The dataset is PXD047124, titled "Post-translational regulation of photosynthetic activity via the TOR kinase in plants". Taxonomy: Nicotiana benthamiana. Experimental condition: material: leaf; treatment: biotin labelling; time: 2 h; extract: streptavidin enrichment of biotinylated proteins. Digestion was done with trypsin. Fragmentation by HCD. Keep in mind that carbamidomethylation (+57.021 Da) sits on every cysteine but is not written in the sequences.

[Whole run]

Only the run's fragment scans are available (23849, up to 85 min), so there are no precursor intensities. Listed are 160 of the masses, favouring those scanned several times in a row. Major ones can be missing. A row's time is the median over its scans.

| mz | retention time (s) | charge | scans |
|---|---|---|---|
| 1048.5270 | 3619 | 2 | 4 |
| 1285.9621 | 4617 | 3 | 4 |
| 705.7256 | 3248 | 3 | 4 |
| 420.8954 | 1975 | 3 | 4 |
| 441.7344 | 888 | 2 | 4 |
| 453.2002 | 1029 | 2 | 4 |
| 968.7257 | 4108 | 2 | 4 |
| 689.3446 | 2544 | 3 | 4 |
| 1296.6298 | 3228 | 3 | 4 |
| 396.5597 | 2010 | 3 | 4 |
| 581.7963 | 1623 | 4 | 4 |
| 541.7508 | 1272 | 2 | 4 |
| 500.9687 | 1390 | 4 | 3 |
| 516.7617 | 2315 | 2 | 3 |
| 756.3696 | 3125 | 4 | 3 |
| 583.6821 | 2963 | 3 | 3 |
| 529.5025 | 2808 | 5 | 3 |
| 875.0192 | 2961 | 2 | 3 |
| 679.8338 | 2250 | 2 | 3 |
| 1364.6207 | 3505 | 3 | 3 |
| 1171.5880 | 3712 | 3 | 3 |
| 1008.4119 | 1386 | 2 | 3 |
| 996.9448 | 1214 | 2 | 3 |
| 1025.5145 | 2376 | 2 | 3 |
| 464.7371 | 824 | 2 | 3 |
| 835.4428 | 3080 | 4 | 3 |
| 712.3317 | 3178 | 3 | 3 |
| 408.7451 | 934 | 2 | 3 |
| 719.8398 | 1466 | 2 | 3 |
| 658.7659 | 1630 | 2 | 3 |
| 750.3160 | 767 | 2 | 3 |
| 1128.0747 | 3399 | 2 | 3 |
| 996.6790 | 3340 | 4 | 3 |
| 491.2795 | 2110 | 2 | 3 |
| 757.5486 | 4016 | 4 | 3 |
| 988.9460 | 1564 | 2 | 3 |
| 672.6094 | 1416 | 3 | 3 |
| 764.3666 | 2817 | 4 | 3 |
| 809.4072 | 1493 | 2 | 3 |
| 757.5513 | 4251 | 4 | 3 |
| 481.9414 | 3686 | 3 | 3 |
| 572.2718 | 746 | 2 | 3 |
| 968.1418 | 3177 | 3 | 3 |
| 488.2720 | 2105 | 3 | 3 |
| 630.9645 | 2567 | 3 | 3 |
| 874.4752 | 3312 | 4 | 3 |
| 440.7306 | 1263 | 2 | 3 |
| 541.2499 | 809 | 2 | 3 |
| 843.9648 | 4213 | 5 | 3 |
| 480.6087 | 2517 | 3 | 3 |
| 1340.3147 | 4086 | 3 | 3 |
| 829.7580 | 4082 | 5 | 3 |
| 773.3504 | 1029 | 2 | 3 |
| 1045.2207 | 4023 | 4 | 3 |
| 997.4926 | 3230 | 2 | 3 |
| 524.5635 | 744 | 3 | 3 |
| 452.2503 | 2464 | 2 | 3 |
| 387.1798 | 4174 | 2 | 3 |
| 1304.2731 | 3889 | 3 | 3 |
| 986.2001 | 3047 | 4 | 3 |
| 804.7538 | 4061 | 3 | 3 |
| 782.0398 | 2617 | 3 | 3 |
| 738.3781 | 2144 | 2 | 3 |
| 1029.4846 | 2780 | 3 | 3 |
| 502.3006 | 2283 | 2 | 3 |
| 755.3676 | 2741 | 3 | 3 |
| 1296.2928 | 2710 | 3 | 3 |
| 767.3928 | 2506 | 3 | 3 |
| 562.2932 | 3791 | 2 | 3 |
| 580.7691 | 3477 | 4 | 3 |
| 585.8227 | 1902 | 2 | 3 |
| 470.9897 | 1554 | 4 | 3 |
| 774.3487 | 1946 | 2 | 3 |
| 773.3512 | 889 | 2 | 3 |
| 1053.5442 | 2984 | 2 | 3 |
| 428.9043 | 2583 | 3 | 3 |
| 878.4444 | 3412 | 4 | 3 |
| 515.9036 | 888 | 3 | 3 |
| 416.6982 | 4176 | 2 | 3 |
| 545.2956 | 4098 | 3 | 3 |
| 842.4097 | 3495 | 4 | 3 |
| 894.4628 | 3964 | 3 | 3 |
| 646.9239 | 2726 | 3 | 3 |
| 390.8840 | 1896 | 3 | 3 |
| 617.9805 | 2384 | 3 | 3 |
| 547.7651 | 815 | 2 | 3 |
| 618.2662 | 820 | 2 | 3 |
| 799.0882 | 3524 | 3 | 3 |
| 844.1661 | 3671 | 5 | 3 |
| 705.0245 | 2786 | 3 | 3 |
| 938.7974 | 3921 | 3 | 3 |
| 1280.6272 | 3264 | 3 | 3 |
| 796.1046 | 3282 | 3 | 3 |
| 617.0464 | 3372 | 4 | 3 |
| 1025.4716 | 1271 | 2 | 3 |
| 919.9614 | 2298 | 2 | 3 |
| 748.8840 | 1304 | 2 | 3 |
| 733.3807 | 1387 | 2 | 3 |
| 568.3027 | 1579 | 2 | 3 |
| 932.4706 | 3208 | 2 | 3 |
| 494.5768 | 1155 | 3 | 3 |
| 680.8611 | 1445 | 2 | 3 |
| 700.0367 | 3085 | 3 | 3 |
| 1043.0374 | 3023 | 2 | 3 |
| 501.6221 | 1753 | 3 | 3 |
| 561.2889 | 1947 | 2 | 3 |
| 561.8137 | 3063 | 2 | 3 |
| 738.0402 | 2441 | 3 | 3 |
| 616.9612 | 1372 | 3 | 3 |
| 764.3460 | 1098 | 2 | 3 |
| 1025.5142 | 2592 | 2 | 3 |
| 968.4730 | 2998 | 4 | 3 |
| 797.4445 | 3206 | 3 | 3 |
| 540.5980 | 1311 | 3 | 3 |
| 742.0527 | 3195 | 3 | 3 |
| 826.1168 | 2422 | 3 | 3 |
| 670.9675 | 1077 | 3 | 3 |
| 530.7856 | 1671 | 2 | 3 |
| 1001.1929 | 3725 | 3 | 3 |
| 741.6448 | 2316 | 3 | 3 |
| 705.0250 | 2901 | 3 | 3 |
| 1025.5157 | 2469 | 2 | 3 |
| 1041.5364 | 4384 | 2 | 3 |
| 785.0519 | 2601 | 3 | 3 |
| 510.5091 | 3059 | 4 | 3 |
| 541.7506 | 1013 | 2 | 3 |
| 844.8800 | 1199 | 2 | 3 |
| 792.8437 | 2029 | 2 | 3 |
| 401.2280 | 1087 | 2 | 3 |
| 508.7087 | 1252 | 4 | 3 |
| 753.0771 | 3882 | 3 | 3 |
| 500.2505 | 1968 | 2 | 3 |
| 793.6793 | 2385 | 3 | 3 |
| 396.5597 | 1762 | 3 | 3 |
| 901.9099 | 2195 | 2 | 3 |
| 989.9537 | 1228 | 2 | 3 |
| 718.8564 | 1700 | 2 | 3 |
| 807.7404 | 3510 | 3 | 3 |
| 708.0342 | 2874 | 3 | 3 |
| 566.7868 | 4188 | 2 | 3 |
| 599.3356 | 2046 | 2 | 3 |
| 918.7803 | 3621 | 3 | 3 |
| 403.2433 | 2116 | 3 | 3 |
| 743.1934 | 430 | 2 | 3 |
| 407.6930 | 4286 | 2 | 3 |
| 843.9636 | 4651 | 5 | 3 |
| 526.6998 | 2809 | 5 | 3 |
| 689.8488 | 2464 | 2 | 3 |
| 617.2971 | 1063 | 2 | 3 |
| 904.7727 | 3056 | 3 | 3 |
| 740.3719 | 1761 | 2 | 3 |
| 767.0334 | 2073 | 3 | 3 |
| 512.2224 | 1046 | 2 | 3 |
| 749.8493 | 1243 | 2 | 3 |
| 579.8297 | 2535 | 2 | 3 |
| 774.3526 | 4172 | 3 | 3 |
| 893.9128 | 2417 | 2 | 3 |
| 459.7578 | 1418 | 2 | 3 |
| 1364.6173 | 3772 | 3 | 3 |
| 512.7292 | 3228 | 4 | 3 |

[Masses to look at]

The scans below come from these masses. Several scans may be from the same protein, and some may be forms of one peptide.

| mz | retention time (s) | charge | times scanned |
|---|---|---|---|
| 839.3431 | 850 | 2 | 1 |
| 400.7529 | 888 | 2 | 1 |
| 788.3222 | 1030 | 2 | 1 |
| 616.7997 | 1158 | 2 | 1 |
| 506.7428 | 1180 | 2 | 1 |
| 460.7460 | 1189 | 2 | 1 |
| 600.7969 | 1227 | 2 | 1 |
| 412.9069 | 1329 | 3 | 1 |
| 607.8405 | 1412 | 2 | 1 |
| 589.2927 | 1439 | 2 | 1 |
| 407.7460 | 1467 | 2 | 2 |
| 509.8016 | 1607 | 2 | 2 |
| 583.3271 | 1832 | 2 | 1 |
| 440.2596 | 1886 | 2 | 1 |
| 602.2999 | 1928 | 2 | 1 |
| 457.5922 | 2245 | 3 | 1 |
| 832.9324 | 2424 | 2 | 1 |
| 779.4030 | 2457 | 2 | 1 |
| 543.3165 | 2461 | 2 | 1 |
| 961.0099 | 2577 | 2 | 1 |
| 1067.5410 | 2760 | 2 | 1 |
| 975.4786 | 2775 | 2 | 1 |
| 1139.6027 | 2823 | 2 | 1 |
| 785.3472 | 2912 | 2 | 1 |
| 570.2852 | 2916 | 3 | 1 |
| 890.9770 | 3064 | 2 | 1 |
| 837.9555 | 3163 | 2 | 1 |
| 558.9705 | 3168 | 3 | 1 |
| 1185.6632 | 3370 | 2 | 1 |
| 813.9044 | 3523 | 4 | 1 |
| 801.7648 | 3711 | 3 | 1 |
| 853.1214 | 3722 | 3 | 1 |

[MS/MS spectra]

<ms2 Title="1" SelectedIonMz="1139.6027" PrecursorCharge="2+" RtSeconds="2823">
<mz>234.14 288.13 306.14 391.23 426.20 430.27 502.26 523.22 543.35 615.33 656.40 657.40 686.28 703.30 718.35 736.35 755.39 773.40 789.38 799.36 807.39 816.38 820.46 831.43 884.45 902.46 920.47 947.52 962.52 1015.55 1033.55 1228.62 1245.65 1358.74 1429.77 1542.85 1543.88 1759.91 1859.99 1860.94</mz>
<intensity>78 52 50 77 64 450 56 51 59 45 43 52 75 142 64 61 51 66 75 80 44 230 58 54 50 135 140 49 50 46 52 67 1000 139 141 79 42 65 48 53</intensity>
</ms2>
Rank 1: FTGITSELAIPADAANYIPVSK (secure, 99%)
Matched peaks: 234.14 y2, 288.13 b3-H2O, 306.14 b3, 426.20 internal PADAA, 430.27 y4, 502.26 b5-H2O, 543.35 y5, 718.35 b7-H2O, 736.35 b7, 820.46 y7, 831.43 b8-H2O, 902.46 b9-H2O, 920.47 b9, 962.52 y9, 1015.55 y20++, 1033.55 b10, 1228.62 y12-NH3, 1245.65 y12, 1358.74 y13, 1429.77 y14, 1542.85 y15, 1859.99 y18

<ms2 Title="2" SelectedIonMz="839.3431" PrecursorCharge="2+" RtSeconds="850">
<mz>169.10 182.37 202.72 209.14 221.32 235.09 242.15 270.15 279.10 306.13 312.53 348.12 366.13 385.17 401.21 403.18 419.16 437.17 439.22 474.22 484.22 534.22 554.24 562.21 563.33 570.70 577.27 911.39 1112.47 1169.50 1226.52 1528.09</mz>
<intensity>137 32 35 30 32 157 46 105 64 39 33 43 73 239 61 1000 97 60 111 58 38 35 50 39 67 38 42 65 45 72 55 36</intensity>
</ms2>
Rank 1: unassigned

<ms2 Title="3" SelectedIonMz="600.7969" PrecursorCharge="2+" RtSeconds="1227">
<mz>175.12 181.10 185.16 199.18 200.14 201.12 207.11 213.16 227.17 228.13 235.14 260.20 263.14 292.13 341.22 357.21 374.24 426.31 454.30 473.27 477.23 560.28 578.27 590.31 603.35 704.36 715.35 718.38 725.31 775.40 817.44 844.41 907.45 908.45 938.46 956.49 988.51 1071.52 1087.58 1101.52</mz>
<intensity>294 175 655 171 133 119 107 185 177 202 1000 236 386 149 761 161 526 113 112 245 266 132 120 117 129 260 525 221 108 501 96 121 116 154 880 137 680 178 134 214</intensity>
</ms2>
Rank 1: VYYANLSNEK (secure, 99%)
Matched peaks: 235.14 a2, 263.14 b2, 477.23 y4, 590.31 y5, 704.36 y6, 775.40 y7, 938.46 y8, 1101.52 y9
Likely also present: IVGNVDTNQLK [z=2] - 213.16 b2, 260.20 y2, 603.35 y5, 718.38 y6, 817.44 y7, 988.51 y9, 1087.58 y10

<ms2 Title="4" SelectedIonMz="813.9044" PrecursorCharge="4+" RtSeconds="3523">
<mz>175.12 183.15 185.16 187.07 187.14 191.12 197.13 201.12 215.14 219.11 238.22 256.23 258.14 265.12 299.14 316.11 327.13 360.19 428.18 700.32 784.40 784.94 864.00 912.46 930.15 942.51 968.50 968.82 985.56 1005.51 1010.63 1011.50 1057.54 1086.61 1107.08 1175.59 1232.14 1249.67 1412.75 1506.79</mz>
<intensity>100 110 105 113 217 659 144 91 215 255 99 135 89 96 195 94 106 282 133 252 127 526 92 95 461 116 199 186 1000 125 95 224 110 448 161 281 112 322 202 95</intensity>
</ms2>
Rank 1: AFEDPDIIHVDDTVDPVRDLEIISEELR picked at isotope +2 (probable, 90%)
Matched peaks: 175.12 y1, 191.12 a2, 219.11 b2, 784.94 y13++, 930.15 y24+++, 942.51 y16++, 968.50 y25+++, 1011.50 y26+++, 1057.54 y18++, 1107.08 y19++, 1175.59 y20++, 1232.14 y21++

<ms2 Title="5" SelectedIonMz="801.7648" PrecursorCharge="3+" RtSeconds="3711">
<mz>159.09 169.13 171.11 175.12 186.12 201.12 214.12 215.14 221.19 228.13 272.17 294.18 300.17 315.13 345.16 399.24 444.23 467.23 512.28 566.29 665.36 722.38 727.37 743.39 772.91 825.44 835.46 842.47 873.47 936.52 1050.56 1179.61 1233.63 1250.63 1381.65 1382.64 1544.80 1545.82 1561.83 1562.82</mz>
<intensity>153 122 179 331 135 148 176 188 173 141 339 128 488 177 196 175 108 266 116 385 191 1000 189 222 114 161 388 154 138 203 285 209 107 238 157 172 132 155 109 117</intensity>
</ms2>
Rank 1: LWVMNVVPTIAENTLGVVYER (secure, 99%)
Matched peaks: 159.09 imm. W, 171.11 internal LG, 175.12 y1, 186.12 internal NV-CO, 214.12 internal NV, 215.14 internal TI, 272.17 a2, 300.17 b2, 315.13 internal AEN, 345.16 internal VMN, 399.24 b3, 444.23 internal VMNV, 467.23 y3, 512.28 b4-H2O, 566.29 y4, 665.36 y5, 722.38 y6, 743.39 b6, 772.91 y14-NH3++, 825.44 b7-NH3, 835.46 y7, 842.47 b7, 936.52 y8, 1050.56 y9, 1179.61 y10, 1233.63 y11-NH3, 1250.63 y11, 1544.80 y14-NH3, 1561.83 y14, 1562.82 y14 isotope

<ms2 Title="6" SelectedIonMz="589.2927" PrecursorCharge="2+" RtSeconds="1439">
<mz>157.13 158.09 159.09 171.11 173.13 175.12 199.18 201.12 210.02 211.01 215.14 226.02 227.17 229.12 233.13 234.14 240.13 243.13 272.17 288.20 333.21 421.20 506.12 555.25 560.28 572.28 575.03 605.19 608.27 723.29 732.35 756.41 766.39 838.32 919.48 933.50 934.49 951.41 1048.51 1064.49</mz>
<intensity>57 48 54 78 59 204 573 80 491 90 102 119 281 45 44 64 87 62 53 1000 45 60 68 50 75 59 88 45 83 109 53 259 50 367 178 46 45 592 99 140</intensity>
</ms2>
Rank 1: ILIDDCDVSK (secure, 99%)
Matched peaks: 199.18 a2, 227.17 b2, 234.14 y2, 333.21 y3, 506.12 internal DDCD, 608.27 y5, 723.29 y6, 838.32 y7, 951.41 y8, 1064.49 y9

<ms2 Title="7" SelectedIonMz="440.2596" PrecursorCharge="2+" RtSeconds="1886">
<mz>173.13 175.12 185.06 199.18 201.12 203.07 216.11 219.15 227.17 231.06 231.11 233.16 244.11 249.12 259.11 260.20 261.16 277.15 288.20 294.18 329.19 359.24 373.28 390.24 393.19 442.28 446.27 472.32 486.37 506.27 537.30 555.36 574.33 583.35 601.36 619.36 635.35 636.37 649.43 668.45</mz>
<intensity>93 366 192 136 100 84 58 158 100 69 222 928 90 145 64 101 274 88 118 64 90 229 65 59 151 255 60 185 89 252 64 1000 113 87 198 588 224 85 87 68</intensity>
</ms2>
Rank 1: FILLAM[Oxidation]R (secure, 99%)
Matched peaks: 175.12 y1, 233.16 a2, 261.16 b2, 329.19 y3-CH4SO, 393.19 y3, 442.28 y4-CH4SO, 506.27 y4, 555.36 y5-CH4SO, 619.36 y5, 668.45 y6-CH4SO

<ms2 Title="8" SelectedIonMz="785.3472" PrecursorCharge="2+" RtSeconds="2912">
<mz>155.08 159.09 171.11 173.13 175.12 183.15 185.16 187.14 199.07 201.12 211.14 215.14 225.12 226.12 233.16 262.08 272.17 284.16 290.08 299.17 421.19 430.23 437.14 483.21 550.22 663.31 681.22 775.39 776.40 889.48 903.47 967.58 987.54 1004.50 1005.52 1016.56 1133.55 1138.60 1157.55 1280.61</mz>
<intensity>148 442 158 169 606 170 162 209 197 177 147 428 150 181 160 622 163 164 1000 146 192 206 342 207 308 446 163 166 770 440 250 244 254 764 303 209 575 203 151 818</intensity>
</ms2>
Rank 1: CEFEDILLEMDR (secure, 99%)
Matched peaks: 175.12 y1, 262.08 a2, 290.08 b2, 421.19 y3, 437.14 b3, 550.22 y4, 663.31 y5, 681.22 b5, 776.40 y6, 889.48 y7, 1004.50 y8, 1133.55 y9, 1280.61 y10

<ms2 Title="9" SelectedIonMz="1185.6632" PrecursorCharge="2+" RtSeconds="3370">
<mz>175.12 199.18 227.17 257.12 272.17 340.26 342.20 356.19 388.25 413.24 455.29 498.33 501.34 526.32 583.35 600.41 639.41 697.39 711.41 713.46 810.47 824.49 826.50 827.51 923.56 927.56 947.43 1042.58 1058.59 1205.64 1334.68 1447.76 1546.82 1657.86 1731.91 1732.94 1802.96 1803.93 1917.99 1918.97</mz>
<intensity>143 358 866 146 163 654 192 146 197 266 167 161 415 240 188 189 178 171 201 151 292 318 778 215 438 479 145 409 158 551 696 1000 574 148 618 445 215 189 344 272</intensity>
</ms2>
Rank 1: ILLLDAGQVLEYDTPEVLLQK (secure, 99%)
Matched peaks: 199.18 a2, 227.17 b2, 257.12 internal AGQ, 340.26 b3, 342.20 internal LLD, 356.19 internal AGQV, 388.25 y3, 413.24 internal LLDA, 455.29 internal LLLD, 501.34 y4, 600.41 y5, 639.41 b6, 824.49 b8, 826.50 y7, 923.56 b9, 927.56 y8, 1042.58 y9, 1205.64 y10, 1334.68 y11, 1447.76 y12, 1546.82 y13, 1657.86 y14-NH3, 1731.91 y15, 1802.96 y16, 1917.99 y17

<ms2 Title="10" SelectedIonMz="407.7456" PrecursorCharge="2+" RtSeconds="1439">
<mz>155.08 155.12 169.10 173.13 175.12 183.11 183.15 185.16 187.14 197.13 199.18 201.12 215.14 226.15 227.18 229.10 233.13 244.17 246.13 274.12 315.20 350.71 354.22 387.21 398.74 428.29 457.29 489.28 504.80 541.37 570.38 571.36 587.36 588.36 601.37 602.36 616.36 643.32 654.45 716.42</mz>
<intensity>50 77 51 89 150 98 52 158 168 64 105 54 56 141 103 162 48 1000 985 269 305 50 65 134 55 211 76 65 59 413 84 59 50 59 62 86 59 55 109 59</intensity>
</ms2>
Rank 1: CLILAPK (secure, 99%)
Matched peaks: 169.10 internal AP, 199.18 internal LI-CO, 226.15 y2-H2O, 227.18 internal LI, 244.17 y2, 246.13 a2, 274.12 b2, 315.20 y3, 387.21 b3, 398.74 parent-H2O++, 428.29 y4, 541.37 y5, 654.45 y6

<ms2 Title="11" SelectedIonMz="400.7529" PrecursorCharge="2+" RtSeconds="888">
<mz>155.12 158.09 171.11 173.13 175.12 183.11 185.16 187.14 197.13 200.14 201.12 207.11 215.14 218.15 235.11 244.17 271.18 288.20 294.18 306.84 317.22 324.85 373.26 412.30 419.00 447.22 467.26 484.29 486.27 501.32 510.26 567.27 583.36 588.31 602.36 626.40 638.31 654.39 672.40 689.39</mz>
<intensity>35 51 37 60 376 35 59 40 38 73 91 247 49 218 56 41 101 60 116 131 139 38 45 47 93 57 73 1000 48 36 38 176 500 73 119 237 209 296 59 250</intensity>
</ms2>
Rank 1: RVIDVAK (probable, 95%)
Matched peaks: 171.11 internal VA, 200.14 y2-H2O, 201.12 y2-NH3, 218.15 y2, 317.22 y3, 467.26 b4-NH3, 484.29 b4, 583.36 b5, 626.40 a6, 654.39 b6

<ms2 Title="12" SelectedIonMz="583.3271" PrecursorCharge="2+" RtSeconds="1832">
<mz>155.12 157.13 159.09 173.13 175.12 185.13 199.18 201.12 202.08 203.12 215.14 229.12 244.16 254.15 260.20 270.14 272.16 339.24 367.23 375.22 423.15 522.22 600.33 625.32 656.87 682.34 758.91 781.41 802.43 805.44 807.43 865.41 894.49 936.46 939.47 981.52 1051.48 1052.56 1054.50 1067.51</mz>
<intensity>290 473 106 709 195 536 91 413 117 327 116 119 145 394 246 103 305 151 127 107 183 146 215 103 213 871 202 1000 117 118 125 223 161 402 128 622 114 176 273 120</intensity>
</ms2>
Rank 1: LASIVGSYDIK (secure, 99%)
Matched peaks: 157.13 a2, 173.13 internal SI-CO, 185.13 b2, 201.12 internal SI, 229.12 internal DI, 244.16 a3, 254.15 b3-H2O, 260.20 y2, 272.16 b3, 367.23 b4-H2O, 375.22 y3, 423.15 internal GSYD, 625.32 y5, 682.34 y6, 781.41 y7, 894.49 y8, 981.52 y9, 1052.56 y10

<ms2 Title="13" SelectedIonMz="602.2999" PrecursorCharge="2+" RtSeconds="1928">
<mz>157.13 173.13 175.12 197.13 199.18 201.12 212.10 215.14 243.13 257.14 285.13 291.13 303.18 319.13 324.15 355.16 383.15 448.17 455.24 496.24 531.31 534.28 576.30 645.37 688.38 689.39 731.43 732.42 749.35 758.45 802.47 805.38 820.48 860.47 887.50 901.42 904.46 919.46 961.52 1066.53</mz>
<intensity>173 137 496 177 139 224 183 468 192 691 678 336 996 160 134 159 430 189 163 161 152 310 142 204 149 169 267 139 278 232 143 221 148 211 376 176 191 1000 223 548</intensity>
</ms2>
Rank 1: HFGLFSPDQR (secure, 99%)
Matched peaks: 175.12 y1, 257.14 a2, 285.13 b2, 303.18 y2, 324.15 b3-H2O, 455.24 b4, 749.35 y6, 901.42 b8, 919.46 y8, 1066.53 y9

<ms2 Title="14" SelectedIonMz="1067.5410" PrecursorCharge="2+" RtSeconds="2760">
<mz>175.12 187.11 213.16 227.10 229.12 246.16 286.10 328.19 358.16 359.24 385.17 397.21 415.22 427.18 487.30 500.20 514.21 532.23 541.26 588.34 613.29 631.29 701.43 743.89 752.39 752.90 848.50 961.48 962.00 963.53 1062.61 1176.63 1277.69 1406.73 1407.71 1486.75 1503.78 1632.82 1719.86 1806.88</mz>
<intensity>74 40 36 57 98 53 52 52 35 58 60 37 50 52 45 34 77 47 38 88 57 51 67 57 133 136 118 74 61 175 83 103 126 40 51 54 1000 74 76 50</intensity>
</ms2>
Rank 1: LDVSSEPETNVDFLTQLAR (secure, 99%)
Matched peaks: 175.12 y1, 187.11 internal VS, 227.10 internal EP, 229.12 b2, 246.16 y2, 328.19 b3, 359.24 y3, 397.21 b4-H2O, 415.22 b4, 487.30 y4, 541.26 internal PETNV, 588.34 y5, 613.29 b6-H2O, 631.29 b6, 701.43 y6, 752.39 y13++, 752.90 y13++ isotope, 848.50 y7, 963.53 y8, 1062.61 y9, 1176.63 y10, 1277.69 y11, 1406.73 y12, 1486.75 y13-NH3, 1503.78 y13, 1632.82 y14, 1719.86 y15, 1806.88 y16

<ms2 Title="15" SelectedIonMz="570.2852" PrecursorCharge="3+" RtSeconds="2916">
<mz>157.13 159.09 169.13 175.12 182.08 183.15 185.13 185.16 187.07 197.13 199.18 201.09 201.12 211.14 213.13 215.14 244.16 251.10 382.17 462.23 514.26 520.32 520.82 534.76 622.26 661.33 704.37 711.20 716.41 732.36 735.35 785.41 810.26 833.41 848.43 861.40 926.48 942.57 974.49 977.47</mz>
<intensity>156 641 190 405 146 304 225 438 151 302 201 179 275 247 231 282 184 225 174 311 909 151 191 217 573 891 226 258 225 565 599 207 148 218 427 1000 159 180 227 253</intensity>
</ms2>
Rank 1: RIEDFAELLCWEK (secure, 99%)
Matched peaks: 159.09 imm. W, 201.09 internal AE, 462.23 y3, 514.26 b4, 622.26 y4, 661.33 b5, 704.37 a6, 732.36 b6, 735.35 y5, 833.41 a7, 848.43 y6, 861.40 b7, 974.49 b8, 977.47 y7

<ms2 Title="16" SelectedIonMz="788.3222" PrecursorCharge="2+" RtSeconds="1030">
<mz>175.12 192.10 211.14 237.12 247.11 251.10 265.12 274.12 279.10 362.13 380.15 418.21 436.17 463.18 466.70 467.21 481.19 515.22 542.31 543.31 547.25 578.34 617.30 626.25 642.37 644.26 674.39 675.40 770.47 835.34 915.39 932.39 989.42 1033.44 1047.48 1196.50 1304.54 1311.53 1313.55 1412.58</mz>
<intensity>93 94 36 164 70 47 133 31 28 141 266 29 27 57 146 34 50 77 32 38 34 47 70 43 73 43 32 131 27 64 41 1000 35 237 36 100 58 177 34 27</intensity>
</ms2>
Rank 1: YTDYTPCQEQDR (secure, 99%)
Matched peaks: 175.12 y1, 237.12 a2, 247.11 b2-H2O, 251.10 internal DY-CO, 265.12 b2, 279.10 internal DY, 362.13 b3-H2O, 380.15 b3, 418.21 y3, 466.70 y7++, 481.19 internal TDYT, 547.25 y4, 626.25 b5-H2O, 835.34 y6, 932.39 y7, 1033.44 y8, 1196.50 y9, 1311.53 y10, 1412.58 y11

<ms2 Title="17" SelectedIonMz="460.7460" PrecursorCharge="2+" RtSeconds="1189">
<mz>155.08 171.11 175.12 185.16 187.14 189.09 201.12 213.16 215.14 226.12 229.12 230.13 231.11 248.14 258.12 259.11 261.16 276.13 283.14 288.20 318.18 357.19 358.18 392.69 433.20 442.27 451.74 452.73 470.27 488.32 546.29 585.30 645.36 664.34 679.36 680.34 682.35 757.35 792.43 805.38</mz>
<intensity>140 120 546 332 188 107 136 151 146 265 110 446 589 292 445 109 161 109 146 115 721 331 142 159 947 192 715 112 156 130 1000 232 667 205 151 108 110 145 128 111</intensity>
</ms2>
Rank 1: QFVIDGNK (secure, 99%)
Matched peaks: 185.16 internal VI-CO, 201.12 internal ID-CO, 213.16 internal VI, 229.12 internal ID, 248.14 a2, 258.12 b2-H2O, 259.11 b2-NH3, 261.16 y2, 276.13 b2, 318.18 y3, 357.19 b3-H2O, 358.18 b3-NH3, 433.20 y4, 451.74 parent-H2O++, 470.27 b4-H2O, 546.29 y5, 585.30 b5-H2O, 645.36 y6, 757.35 b7-NH3, 792.43 y7

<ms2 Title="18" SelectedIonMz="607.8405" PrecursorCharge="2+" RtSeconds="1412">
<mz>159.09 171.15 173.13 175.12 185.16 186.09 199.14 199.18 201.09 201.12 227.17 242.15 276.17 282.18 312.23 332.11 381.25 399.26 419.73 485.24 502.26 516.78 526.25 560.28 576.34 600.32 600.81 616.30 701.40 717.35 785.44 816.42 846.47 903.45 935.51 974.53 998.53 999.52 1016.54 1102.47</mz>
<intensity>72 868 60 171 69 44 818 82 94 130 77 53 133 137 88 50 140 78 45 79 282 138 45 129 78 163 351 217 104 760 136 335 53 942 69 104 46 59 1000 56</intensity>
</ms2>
Rank 1: VVLSVTNPETR (secure, 99%)
Matched peaks: 171.15 a2, 173.13 internal LS-CO, 175.12 y1, 199.14 b2, 201.12 internal LS, 276.17 y2, 312.23 b3, 381.25 b4-H2O, 399.26 b4, 485.24 y4-NH3, 502.26 y4, 616.30 y5, 717.35 y6, 816.42 y7, 903.45 y8, 998.53 y9-H2O, 1016.54 y9

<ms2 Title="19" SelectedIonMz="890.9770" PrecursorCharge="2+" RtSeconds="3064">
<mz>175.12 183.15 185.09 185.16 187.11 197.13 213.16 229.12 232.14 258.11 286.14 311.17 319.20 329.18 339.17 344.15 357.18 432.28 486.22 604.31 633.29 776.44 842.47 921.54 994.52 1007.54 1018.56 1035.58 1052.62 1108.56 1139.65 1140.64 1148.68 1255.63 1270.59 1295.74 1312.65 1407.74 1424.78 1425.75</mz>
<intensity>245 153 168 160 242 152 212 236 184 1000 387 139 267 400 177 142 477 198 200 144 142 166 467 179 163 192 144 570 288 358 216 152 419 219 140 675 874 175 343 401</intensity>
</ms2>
Rank 1: AADVEFLNTFQLLTAK (secure, 99%)
Matched peaks: 229.12 internal VE, 258.11 b3, 286.14 internal ADV, 319.20 y3, 329.18 a4, 339.17 b4-H2O, 344.15 internal DVE, 357.18 b4, 432.28 y4, 486.22 b5, 633.29 b6, 921.54 y8, 1018.56 y9-NH3, 1035.58 y9, 1148.68 y10, 1295.74 y11, 1407.74 y12-NH3, 1424.78 y12

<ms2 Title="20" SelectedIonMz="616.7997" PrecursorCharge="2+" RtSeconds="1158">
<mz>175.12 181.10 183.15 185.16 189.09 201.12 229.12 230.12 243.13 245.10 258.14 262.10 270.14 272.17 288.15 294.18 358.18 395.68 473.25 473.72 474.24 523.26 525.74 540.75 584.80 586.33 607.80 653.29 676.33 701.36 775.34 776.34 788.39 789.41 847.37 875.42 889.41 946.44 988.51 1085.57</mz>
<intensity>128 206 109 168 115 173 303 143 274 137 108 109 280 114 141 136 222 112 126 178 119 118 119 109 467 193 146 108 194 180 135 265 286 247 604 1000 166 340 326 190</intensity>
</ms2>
Rank 1: M[Oxidation]PISSDLSNPR (secure, 99%)
Matched peaks: 175.12 y1, 181.10 b2-CH4SO, 245.10 b2, 270.14 internal ISS-H2O, 272.17 y2, 288.15 internal ISS, 294.18 b3-CH4SO, 358.18 b3, 473.25 y4, 584.80 parent-CH4SO++, 586.33 y5, 607.80 parent-H2O++, 701.36 y6, 788.39 y7, 875.42 y8, 988.51 y9, 1085.57 y10

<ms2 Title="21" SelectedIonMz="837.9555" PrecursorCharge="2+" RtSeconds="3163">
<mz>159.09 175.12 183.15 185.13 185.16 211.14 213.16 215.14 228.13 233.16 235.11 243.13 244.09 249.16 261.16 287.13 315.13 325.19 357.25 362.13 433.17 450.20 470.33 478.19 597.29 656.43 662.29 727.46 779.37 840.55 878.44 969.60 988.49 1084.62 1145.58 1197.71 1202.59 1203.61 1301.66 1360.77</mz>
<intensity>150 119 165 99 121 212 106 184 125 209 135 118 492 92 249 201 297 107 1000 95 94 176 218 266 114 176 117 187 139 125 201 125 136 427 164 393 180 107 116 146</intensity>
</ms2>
Rank 1: GADAYIDELASVIPIK (probable, 90%)
Matched peaks: 183.15 internal IP-CO, 185.13 internal LA, 185.16 internal VI-CO, 211.14 internal IP, 213.16 internal VI, 215.14 internal EL-CO, 235.11 internal AY, 243.13 internal EL, 244.09 b3, 287.13 a4, 315.13 b4, 357.25 y3, 450.20 a5, 470.33 y4, 478.19 b5, 656.43 y6, 727.46 y7, 840.55 y8, 969.60 y9, 1084.62 y10, 1197.71 y11, 1360.77 y12

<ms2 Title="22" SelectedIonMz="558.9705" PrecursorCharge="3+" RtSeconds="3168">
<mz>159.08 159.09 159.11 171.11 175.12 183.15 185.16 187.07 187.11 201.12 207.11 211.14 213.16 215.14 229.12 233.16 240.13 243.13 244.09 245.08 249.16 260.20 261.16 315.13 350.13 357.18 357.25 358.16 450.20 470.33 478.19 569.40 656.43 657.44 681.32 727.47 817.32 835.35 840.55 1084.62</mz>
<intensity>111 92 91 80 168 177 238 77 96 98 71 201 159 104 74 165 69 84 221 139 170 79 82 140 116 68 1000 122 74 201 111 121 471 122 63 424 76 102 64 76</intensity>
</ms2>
The same neutral mass as scan 21, at another charge and at about the same time. The peaks in common include that scan's b4, b5, y3, y4, y6, y7, y8 and y10.
Rank 1: GADAYIDELASVIPIK (secure, 99%)
Matched peaks: 159.08 internal AS, 159.11 internal SV-CO, 183.15 internal IP-CO, 185.16 internal VI-CO, 187.07 internal AD, 187.11 internal SV, 201.12 internal ID-CO, 211.14 internal IP, 213.16 internal VI, 215.14 internal EL-CO, 229.12 internal ID, 243.13 internal EL, 244.09 b3, 245.08 internal DE, 260.20 y2, 315.13 b4, 350.13 internal DAY, 357.25 y3, 358.16 internal IDE, 450.20 a5, 470.33 y4, 478.19 b5, 569.40 y5, 656.43 y6, 727.47 y7, 817.32 b8-H2O, 835.35 b8, 840.55 y8, 1084.62 y10

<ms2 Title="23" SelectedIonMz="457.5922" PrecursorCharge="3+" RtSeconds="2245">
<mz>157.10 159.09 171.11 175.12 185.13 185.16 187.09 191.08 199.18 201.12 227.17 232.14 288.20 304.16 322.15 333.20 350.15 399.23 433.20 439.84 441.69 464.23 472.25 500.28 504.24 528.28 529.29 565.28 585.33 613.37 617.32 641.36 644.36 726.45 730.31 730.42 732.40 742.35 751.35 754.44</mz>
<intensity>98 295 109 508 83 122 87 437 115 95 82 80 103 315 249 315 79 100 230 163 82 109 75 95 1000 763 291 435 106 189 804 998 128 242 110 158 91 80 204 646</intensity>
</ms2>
Rank 1: RLEELLLAEER (secure, 99%)
Matched peaks: 175.12 y1, 185.13 internal LA, 199.18 internal LL-CO, 227.17 internal LL, 304.16 y2, 399.23 b3, 433.20 y3, 500.28 a4, 504.24 y4, 528.28 b4, 613.37 a5, 617.32 y5, 641.36 b5, 726.45 a6, 754.44 b6

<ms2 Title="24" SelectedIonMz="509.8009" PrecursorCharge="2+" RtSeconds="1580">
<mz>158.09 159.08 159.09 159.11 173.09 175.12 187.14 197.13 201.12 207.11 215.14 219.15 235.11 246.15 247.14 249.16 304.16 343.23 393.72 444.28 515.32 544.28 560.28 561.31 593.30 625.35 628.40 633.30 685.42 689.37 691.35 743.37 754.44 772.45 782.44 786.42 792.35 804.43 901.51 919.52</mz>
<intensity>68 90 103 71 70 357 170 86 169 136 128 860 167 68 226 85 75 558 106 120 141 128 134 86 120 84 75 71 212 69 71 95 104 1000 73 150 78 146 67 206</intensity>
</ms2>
Rank 1: VFSGLATPVK (secure, 99%)
Matched peaks: 173.09 internal AT, 197.13 internal PV, 207.11 internal FS-CO, 219.15 a2, 235.11 internal FS, 247.14 b2, 249.16 y5-H2O++, 343.23 y3, 444.28 y4, 515.32 y5, 628.40 y6, 685.42 y7, 754.44 y8-H2O, 772.45 y8, 901.51 y9-H2O, 919.52 y9

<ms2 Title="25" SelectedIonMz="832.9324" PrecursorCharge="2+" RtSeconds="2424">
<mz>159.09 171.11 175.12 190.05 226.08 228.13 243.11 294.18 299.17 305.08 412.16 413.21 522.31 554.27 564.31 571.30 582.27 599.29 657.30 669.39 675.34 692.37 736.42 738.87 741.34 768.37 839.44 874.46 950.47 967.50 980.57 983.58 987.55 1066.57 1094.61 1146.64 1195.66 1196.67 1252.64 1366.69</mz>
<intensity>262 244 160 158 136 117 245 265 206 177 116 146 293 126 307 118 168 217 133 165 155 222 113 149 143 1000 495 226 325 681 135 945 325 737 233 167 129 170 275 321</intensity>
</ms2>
Rank 1: AVQNWVQFQGNVFK (secure, 99%)
Matched peaks: 159.09 imm. W, 171.11 b2, 228.13 internal VQ, 243.11 internal QN, 294.18 y2, 299.17 b3, 413.21 b4, 564.31 y5, 571.30 a5, 582.27 b5-NH3, 599.29 b5, 675.34 y6-NH3, 692.37 y6, 839.44 y7, 950.47 y8-NH3, 967.50 y8, 1066.57 y9, 1252.64 y10, 1366.69 y11

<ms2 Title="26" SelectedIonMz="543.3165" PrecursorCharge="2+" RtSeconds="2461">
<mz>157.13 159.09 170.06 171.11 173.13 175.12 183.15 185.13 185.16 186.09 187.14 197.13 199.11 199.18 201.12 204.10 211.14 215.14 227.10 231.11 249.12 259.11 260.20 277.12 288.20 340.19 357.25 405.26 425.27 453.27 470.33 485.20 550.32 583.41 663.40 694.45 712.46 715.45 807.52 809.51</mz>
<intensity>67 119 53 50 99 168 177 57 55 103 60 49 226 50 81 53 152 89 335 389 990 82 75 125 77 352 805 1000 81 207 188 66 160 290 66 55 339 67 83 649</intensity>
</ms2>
Rank 1: EFPELLPIK (secure, 99%)
Matched peaks: 183.15 internal LP-CO, 199.11 internal PE-CO, 211.14 internal LP, 227.10 internal PE, 249.12 a2, 259.11 b2-H2O, 260.20 y2, 277.12 b2, 340.19 internal PEL, 357.25 y3, 405.26 y7++, 453.27 internal PELL, 470.33 y4, 485.20 b4-H2O, 550.32 internal PELLP, 583.41 y5, 663.40 internal PELLPI, 694.45 y6-H2O, 712.46 y6, 809.51 y7

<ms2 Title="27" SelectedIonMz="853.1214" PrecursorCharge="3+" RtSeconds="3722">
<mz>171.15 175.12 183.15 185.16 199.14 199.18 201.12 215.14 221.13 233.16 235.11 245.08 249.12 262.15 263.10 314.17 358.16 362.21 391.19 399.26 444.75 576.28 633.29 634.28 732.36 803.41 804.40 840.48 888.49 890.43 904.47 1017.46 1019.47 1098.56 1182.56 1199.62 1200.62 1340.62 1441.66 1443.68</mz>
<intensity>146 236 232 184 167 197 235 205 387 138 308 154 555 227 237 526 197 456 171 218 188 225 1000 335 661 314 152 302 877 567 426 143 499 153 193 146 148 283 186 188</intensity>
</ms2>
Rank 1: VVDIPNSM[Oxidation]TILDELLPISLEMAK (uncertain, 40%)
Matched peaks: 171.15 a2, 199.14 b2, 201.12 y2-NH3, 314.17 b3, 358.16 internal LDE, 444.75 y8++, 888.49 y8, 1199.62 b11, 1200.62 b11 isotope, 1443.68 b13

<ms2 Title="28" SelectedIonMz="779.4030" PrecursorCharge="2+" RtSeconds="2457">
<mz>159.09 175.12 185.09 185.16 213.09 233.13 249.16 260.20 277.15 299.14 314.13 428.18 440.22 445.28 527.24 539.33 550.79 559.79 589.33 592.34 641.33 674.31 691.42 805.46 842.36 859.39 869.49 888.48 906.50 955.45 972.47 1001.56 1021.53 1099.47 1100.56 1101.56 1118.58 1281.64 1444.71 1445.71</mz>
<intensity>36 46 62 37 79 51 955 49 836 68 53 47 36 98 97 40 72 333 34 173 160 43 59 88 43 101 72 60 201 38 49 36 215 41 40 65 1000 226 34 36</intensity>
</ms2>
Rank 1: IYYPDTNVFNALK (secure, 99%)
Matched peaks: 185.09 internal PD-CO, 213.09 internal PD, 249.16 a2, 260.20 y2, 277.15 b2, 314.13 internal PDT, 428.18 internal PDTN, 440.22 b3, 445.28 y4, 527.24 internal PDTNV, 550.79 y10-H2O++, 559.79 y10++, 592.34 y5, 641.33 y11++, 674.31 internal PDTNVF, 691.42 y6, 805.46 y7, 906.50 y8, 1021.53 y9, 1101.56 y10-NH3, 1118.58 y10, 1281.64 y11, 1444.71 y12, 1445.71 y12 isotope

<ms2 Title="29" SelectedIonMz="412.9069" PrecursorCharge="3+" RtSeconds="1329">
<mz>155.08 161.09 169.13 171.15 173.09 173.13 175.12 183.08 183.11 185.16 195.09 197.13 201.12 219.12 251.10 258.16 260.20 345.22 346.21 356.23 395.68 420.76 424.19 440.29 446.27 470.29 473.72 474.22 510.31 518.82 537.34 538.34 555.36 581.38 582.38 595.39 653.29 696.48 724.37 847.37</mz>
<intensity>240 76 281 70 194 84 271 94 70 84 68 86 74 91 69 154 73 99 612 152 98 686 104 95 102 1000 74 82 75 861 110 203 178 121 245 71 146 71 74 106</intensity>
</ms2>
Rank 1: EAPVERPILGR (secure, 99%)
Matched peaks: 169.13 internal PV-CO, 173.09 a2, 175.12 y1, 183.08 b2-H2O, 197.13 internal PV, 345.22 y3, 346.21 y9+++, 356.23 y6++, 420.76 y7++, 470.29 y8++, 510.31 y9-NH3++, 518.82 y9++, 555.36 y5

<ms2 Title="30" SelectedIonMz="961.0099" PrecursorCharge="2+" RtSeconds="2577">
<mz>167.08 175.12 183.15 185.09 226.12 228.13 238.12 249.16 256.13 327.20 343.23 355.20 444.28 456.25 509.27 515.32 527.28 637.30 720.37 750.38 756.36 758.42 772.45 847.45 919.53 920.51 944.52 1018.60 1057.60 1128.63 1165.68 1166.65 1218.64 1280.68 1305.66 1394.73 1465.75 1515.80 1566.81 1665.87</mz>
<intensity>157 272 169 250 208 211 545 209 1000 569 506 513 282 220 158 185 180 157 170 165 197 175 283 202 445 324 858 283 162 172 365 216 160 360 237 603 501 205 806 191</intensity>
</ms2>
Relative to scan 24, the neutral mass is about 902.42 Da heavier. Shared peaks include scan 24's y3, y4, y5, y8 and y9.
Rank 1: PSAVTANDFVFSGLATPVK (secure, 99%)
Matched peaks: 167.08 b2-H2O, 185.09 b2, 228.13 a3, 238.12 b3-H2O, 256.13 b3, 327.20 a4, 343.23 y3, 355.20 b4, 444.28 y4, 456.25 b5, 509.27 b6-H2O, 515.32 y5, 527.28 b6, 756.36 b8, 772.45 y8, 919.53 y9, 1018.60 y10, 1165.68 y11, 1280.68 y12, 1394.73 y13, 1465.75 y14, 1566.81 y15, 1665.87 y16

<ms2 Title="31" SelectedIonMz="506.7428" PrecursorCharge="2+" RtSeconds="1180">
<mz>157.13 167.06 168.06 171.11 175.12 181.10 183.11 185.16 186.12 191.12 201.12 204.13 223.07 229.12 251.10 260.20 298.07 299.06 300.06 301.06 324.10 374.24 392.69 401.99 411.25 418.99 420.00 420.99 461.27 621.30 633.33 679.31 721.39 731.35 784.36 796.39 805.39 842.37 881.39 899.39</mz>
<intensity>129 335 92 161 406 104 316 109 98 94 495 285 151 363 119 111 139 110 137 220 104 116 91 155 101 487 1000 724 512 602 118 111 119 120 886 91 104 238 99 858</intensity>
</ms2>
Rank 1: LDYCSNLK (secure, 99%)
Matched peaks: 201.12 a2, 229.12 b2, 260.20 y2, 374.24 y3, 392.69 y6++, 461.27 y4, 621.30 y5, 784.36 y6, 881.39 y7-H2O, 899.39 y7

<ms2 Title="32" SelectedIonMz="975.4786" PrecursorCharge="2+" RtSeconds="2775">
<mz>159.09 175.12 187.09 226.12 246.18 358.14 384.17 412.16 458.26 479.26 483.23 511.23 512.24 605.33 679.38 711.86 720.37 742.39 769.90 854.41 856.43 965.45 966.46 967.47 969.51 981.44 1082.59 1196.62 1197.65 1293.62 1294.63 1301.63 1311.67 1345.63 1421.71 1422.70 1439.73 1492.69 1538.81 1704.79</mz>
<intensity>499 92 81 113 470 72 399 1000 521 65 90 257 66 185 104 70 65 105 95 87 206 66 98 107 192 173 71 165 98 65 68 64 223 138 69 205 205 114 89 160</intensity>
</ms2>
Rank 1: AN[Ammonia-loss]GWVQDNIINHFPDVK (favoured, 70%)
Matched peaks: 159.09 imm. W, 246.18 y2, 358.14 internal QDN, 384.17 a4, 412.16 b4, 458.26 y4, 483.23 a5, 511.23 b5, 605.33 y5, 711.86 y12-NH3++, 720.37 y12++, 742.39 y6, 769.90 y13++, 856.43 y7, 966.46 parent-H2O++, 969.51 y8, 981.44 b9, 1082.59 y9, 1294.63 y11-NH3, 1311.67 y11, 1345.63 b12, 1421.71 y12-H2O, 1422.70 y12-NH3, 1439.73 y12, 1492.69 b13

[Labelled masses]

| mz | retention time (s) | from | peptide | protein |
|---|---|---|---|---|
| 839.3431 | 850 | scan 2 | unlabelled | - |
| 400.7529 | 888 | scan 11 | RVIDVAK | UDP-glucose 4,6-dehydratase (A0A1U7X275) |
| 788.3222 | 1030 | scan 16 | YTDYTPCQEQDR | Methyltransferase (B2D077) |
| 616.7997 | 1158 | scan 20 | M[Oxidation]PISSDLSNPR | a variant or close relative of UDP-glucose 4,6-dehydratase (A0A1U7X275) |
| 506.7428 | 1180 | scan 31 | LDYCSNLK | UDP-glucose 4,6-dehydratase (A0A1U7X275) |
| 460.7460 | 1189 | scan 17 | QFVIDGNK | ERBB-3 BINDING PROTEIN 1 (A0A1U7VZQ1) |
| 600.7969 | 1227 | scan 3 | VYYANLSNEK | non-specific protein-tyrosine kinase (A0A1U7W3J2) |
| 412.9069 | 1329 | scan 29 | EAPVERPILGR | Obg-like ATPase 1 (A0A1U7YXY2) |
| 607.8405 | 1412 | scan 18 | VVLSVTNPETR | ERBB-3 BINDING PROTEIN 1 (A0A1U7VZQ1) |
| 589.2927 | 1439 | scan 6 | ILIDDCDVSK | ABC-type xenobiotic transporter (A0A1S4A2P0) |
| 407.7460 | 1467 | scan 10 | CLILAPK | Methyltransferase (B2D077) |
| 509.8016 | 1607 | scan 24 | VFSGLATPVK | Germin-like protein (A0A1U7WYB1) |
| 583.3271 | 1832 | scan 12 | LASIVGSYDIK | Calcium-transporting ATPase (A0A1U7YCU2) |
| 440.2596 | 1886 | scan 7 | FILLAM[Oxidation]R | UDP-glucose 4,6-dehydratase (A0A1U7X275) |
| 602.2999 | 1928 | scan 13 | HFGLFSPDQR | Glucan endo-1,3-beta-glucosidase, acidic isoform GI9-like (A0A1U7WQQ4) (or a close relative) |
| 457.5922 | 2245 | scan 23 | RLEELLLAEER | ABC-type xenobiotic transporter (A0A1S4A2P0) |
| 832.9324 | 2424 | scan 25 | AVQNWVQFQGNVFK | Methyltransferase (B2D077) |
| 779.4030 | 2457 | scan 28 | IYYPDTNVFNALK | Glucan endo-1,3-beta-glucosidase, acidic isoform GI9-like (A0A1U7WQQ4) |
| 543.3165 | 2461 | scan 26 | EFPELLPIK | UDP-glucose 4,6-dehydratase (A0A1U7X275) |
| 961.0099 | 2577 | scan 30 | PSAVTANDFVFSGLATPVK | Germin-like protein (A0A1U7WYB1) |
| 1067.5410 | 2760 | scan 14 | LDVSSEPETNVDFLTQLAR | non-specific protein-tyrosine kinase (A0A1U7W3J2) |
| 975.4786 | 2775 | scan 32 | AN[Ammonia-loss]GWVQDNIINHFPDVK (uncertain) | Glucan endo-1,3-beta-glucosidase, acidic isoform GI9-like (A0A1U7WQQ4) (or a close relative), if the peptide is right |
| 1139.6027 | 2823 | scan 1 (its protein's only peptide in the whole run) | FTGITSELAIPADAANYIPVSK | RNA helicase (A0A1U7YS18) (rests on one peptide) |
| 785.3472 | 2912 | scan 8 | CEFEDILLEMDR | Methyltransferase (B2D077) |
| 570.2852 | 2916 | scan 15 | RIEDFAELLCWEK | Methyltransferase (B2D077) |
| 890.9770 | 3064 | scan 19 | AADVEFLNTFQLLTAK | Obg-like ATPase 1 (A0A1U7YXY2) |
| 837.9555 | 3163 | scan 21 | GADAYIDELASVIPIK | Methyltransferase (B2D077) |
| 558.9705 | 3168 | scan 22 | GADAYIDELASVIPIK | Methyltransferase (B2D077) |
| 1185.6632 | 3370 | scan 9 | ILLLDAGQVLEYDTPEVLLQK | ABC-type xenobiotic transporter (A0A1S4A2P0) |
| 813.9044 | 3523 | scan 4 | AFEDPDIIHVDDTVDPVRDLEIISEELR picked at isotope +2 | Obg-like ATPase 1 (A0A1U7YXY2) |
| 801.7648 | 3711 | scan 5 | LWVMNVVPTIAENTLGVVYER | Methyltransferase (B2D077) |
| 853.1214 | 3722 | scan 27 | VVDIPNSM[Oxidation]TILDELLPISLEMAK (only a guess) | Bifunctional dTDP-4-dehydrorhamnose 3,5-epimerase/dTDP-4-dehydrorhamnose reductase (A0A1S3YXZ4), if the peptide is right |

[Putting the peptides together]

- Scans 3 and 14: 2 peptides of non-specific protein-tyrosine kinase (LOC104219793, A0A1U7W3J2, Nicotiana sylvestris). These scans cover residues 124-133 and 140-158 of its 401 residues.
- Scans 4, 19 and 29: 3 peptides of Obg-like ATPase 1 (LOC104248933, A0A1U7YXY2, Nicotiana sylvestris). These scans cover residues 10-20, 128-155 and 208-223 of its 394 residues.
- Scans 5, 8, 10, 15, 16, 21, 22 and 25: 7 peptides of Methyltransferase (B2D077, Nicotiana benthamiana). These scans cover residues 93-104, 129-135, 165-178, 189-204, 334-346, 483-503 and 539-550 of its 617 residues.
- Scans 6, 9 and 23: 3 peptides of ABC-type xenobiotic transporter (LOC107793093, A0A1S4A2P0, Nicotiana tabacum). These scans cover residues 590-600, 1302-1311 and 1448-1468 of its 1627 residues.
- Scans 7, 11, 20, 26 and 31: 5 peptides of UDP-glucose 4,6-dehydratase (LOC104232298, A0A1U7X275, Nicotiana sylvestris) or of its close relatives.
- Scans 13 and 28: 2 peptides of Glucan endo-1,3-beta-glucosidase, acidic isoform GI9-like (LOC104229886, A0A1U7WQQ4, Nicotiana sylvestris). These scans cover residues 63-75 and 326-335 of its 343 residues. 1 of the peptides could also come from a close relative. Scan 32 may belong here too.
- Scans 17 and 18: 2 peptides of ERBB-3 BINDING PROTEIN 1 (LOC104223493, A0A1U7VZQ1, Nicotiana sylvestris). These scans cover residues 190-208 of its 387 residues.
- Scans 24 and 30: 2 peptides of Germin-like protein (LOC104233238, A0A1U7WYB1, Nicotiana sylvestris). These scans cover residues 42-60 of its 210 residues.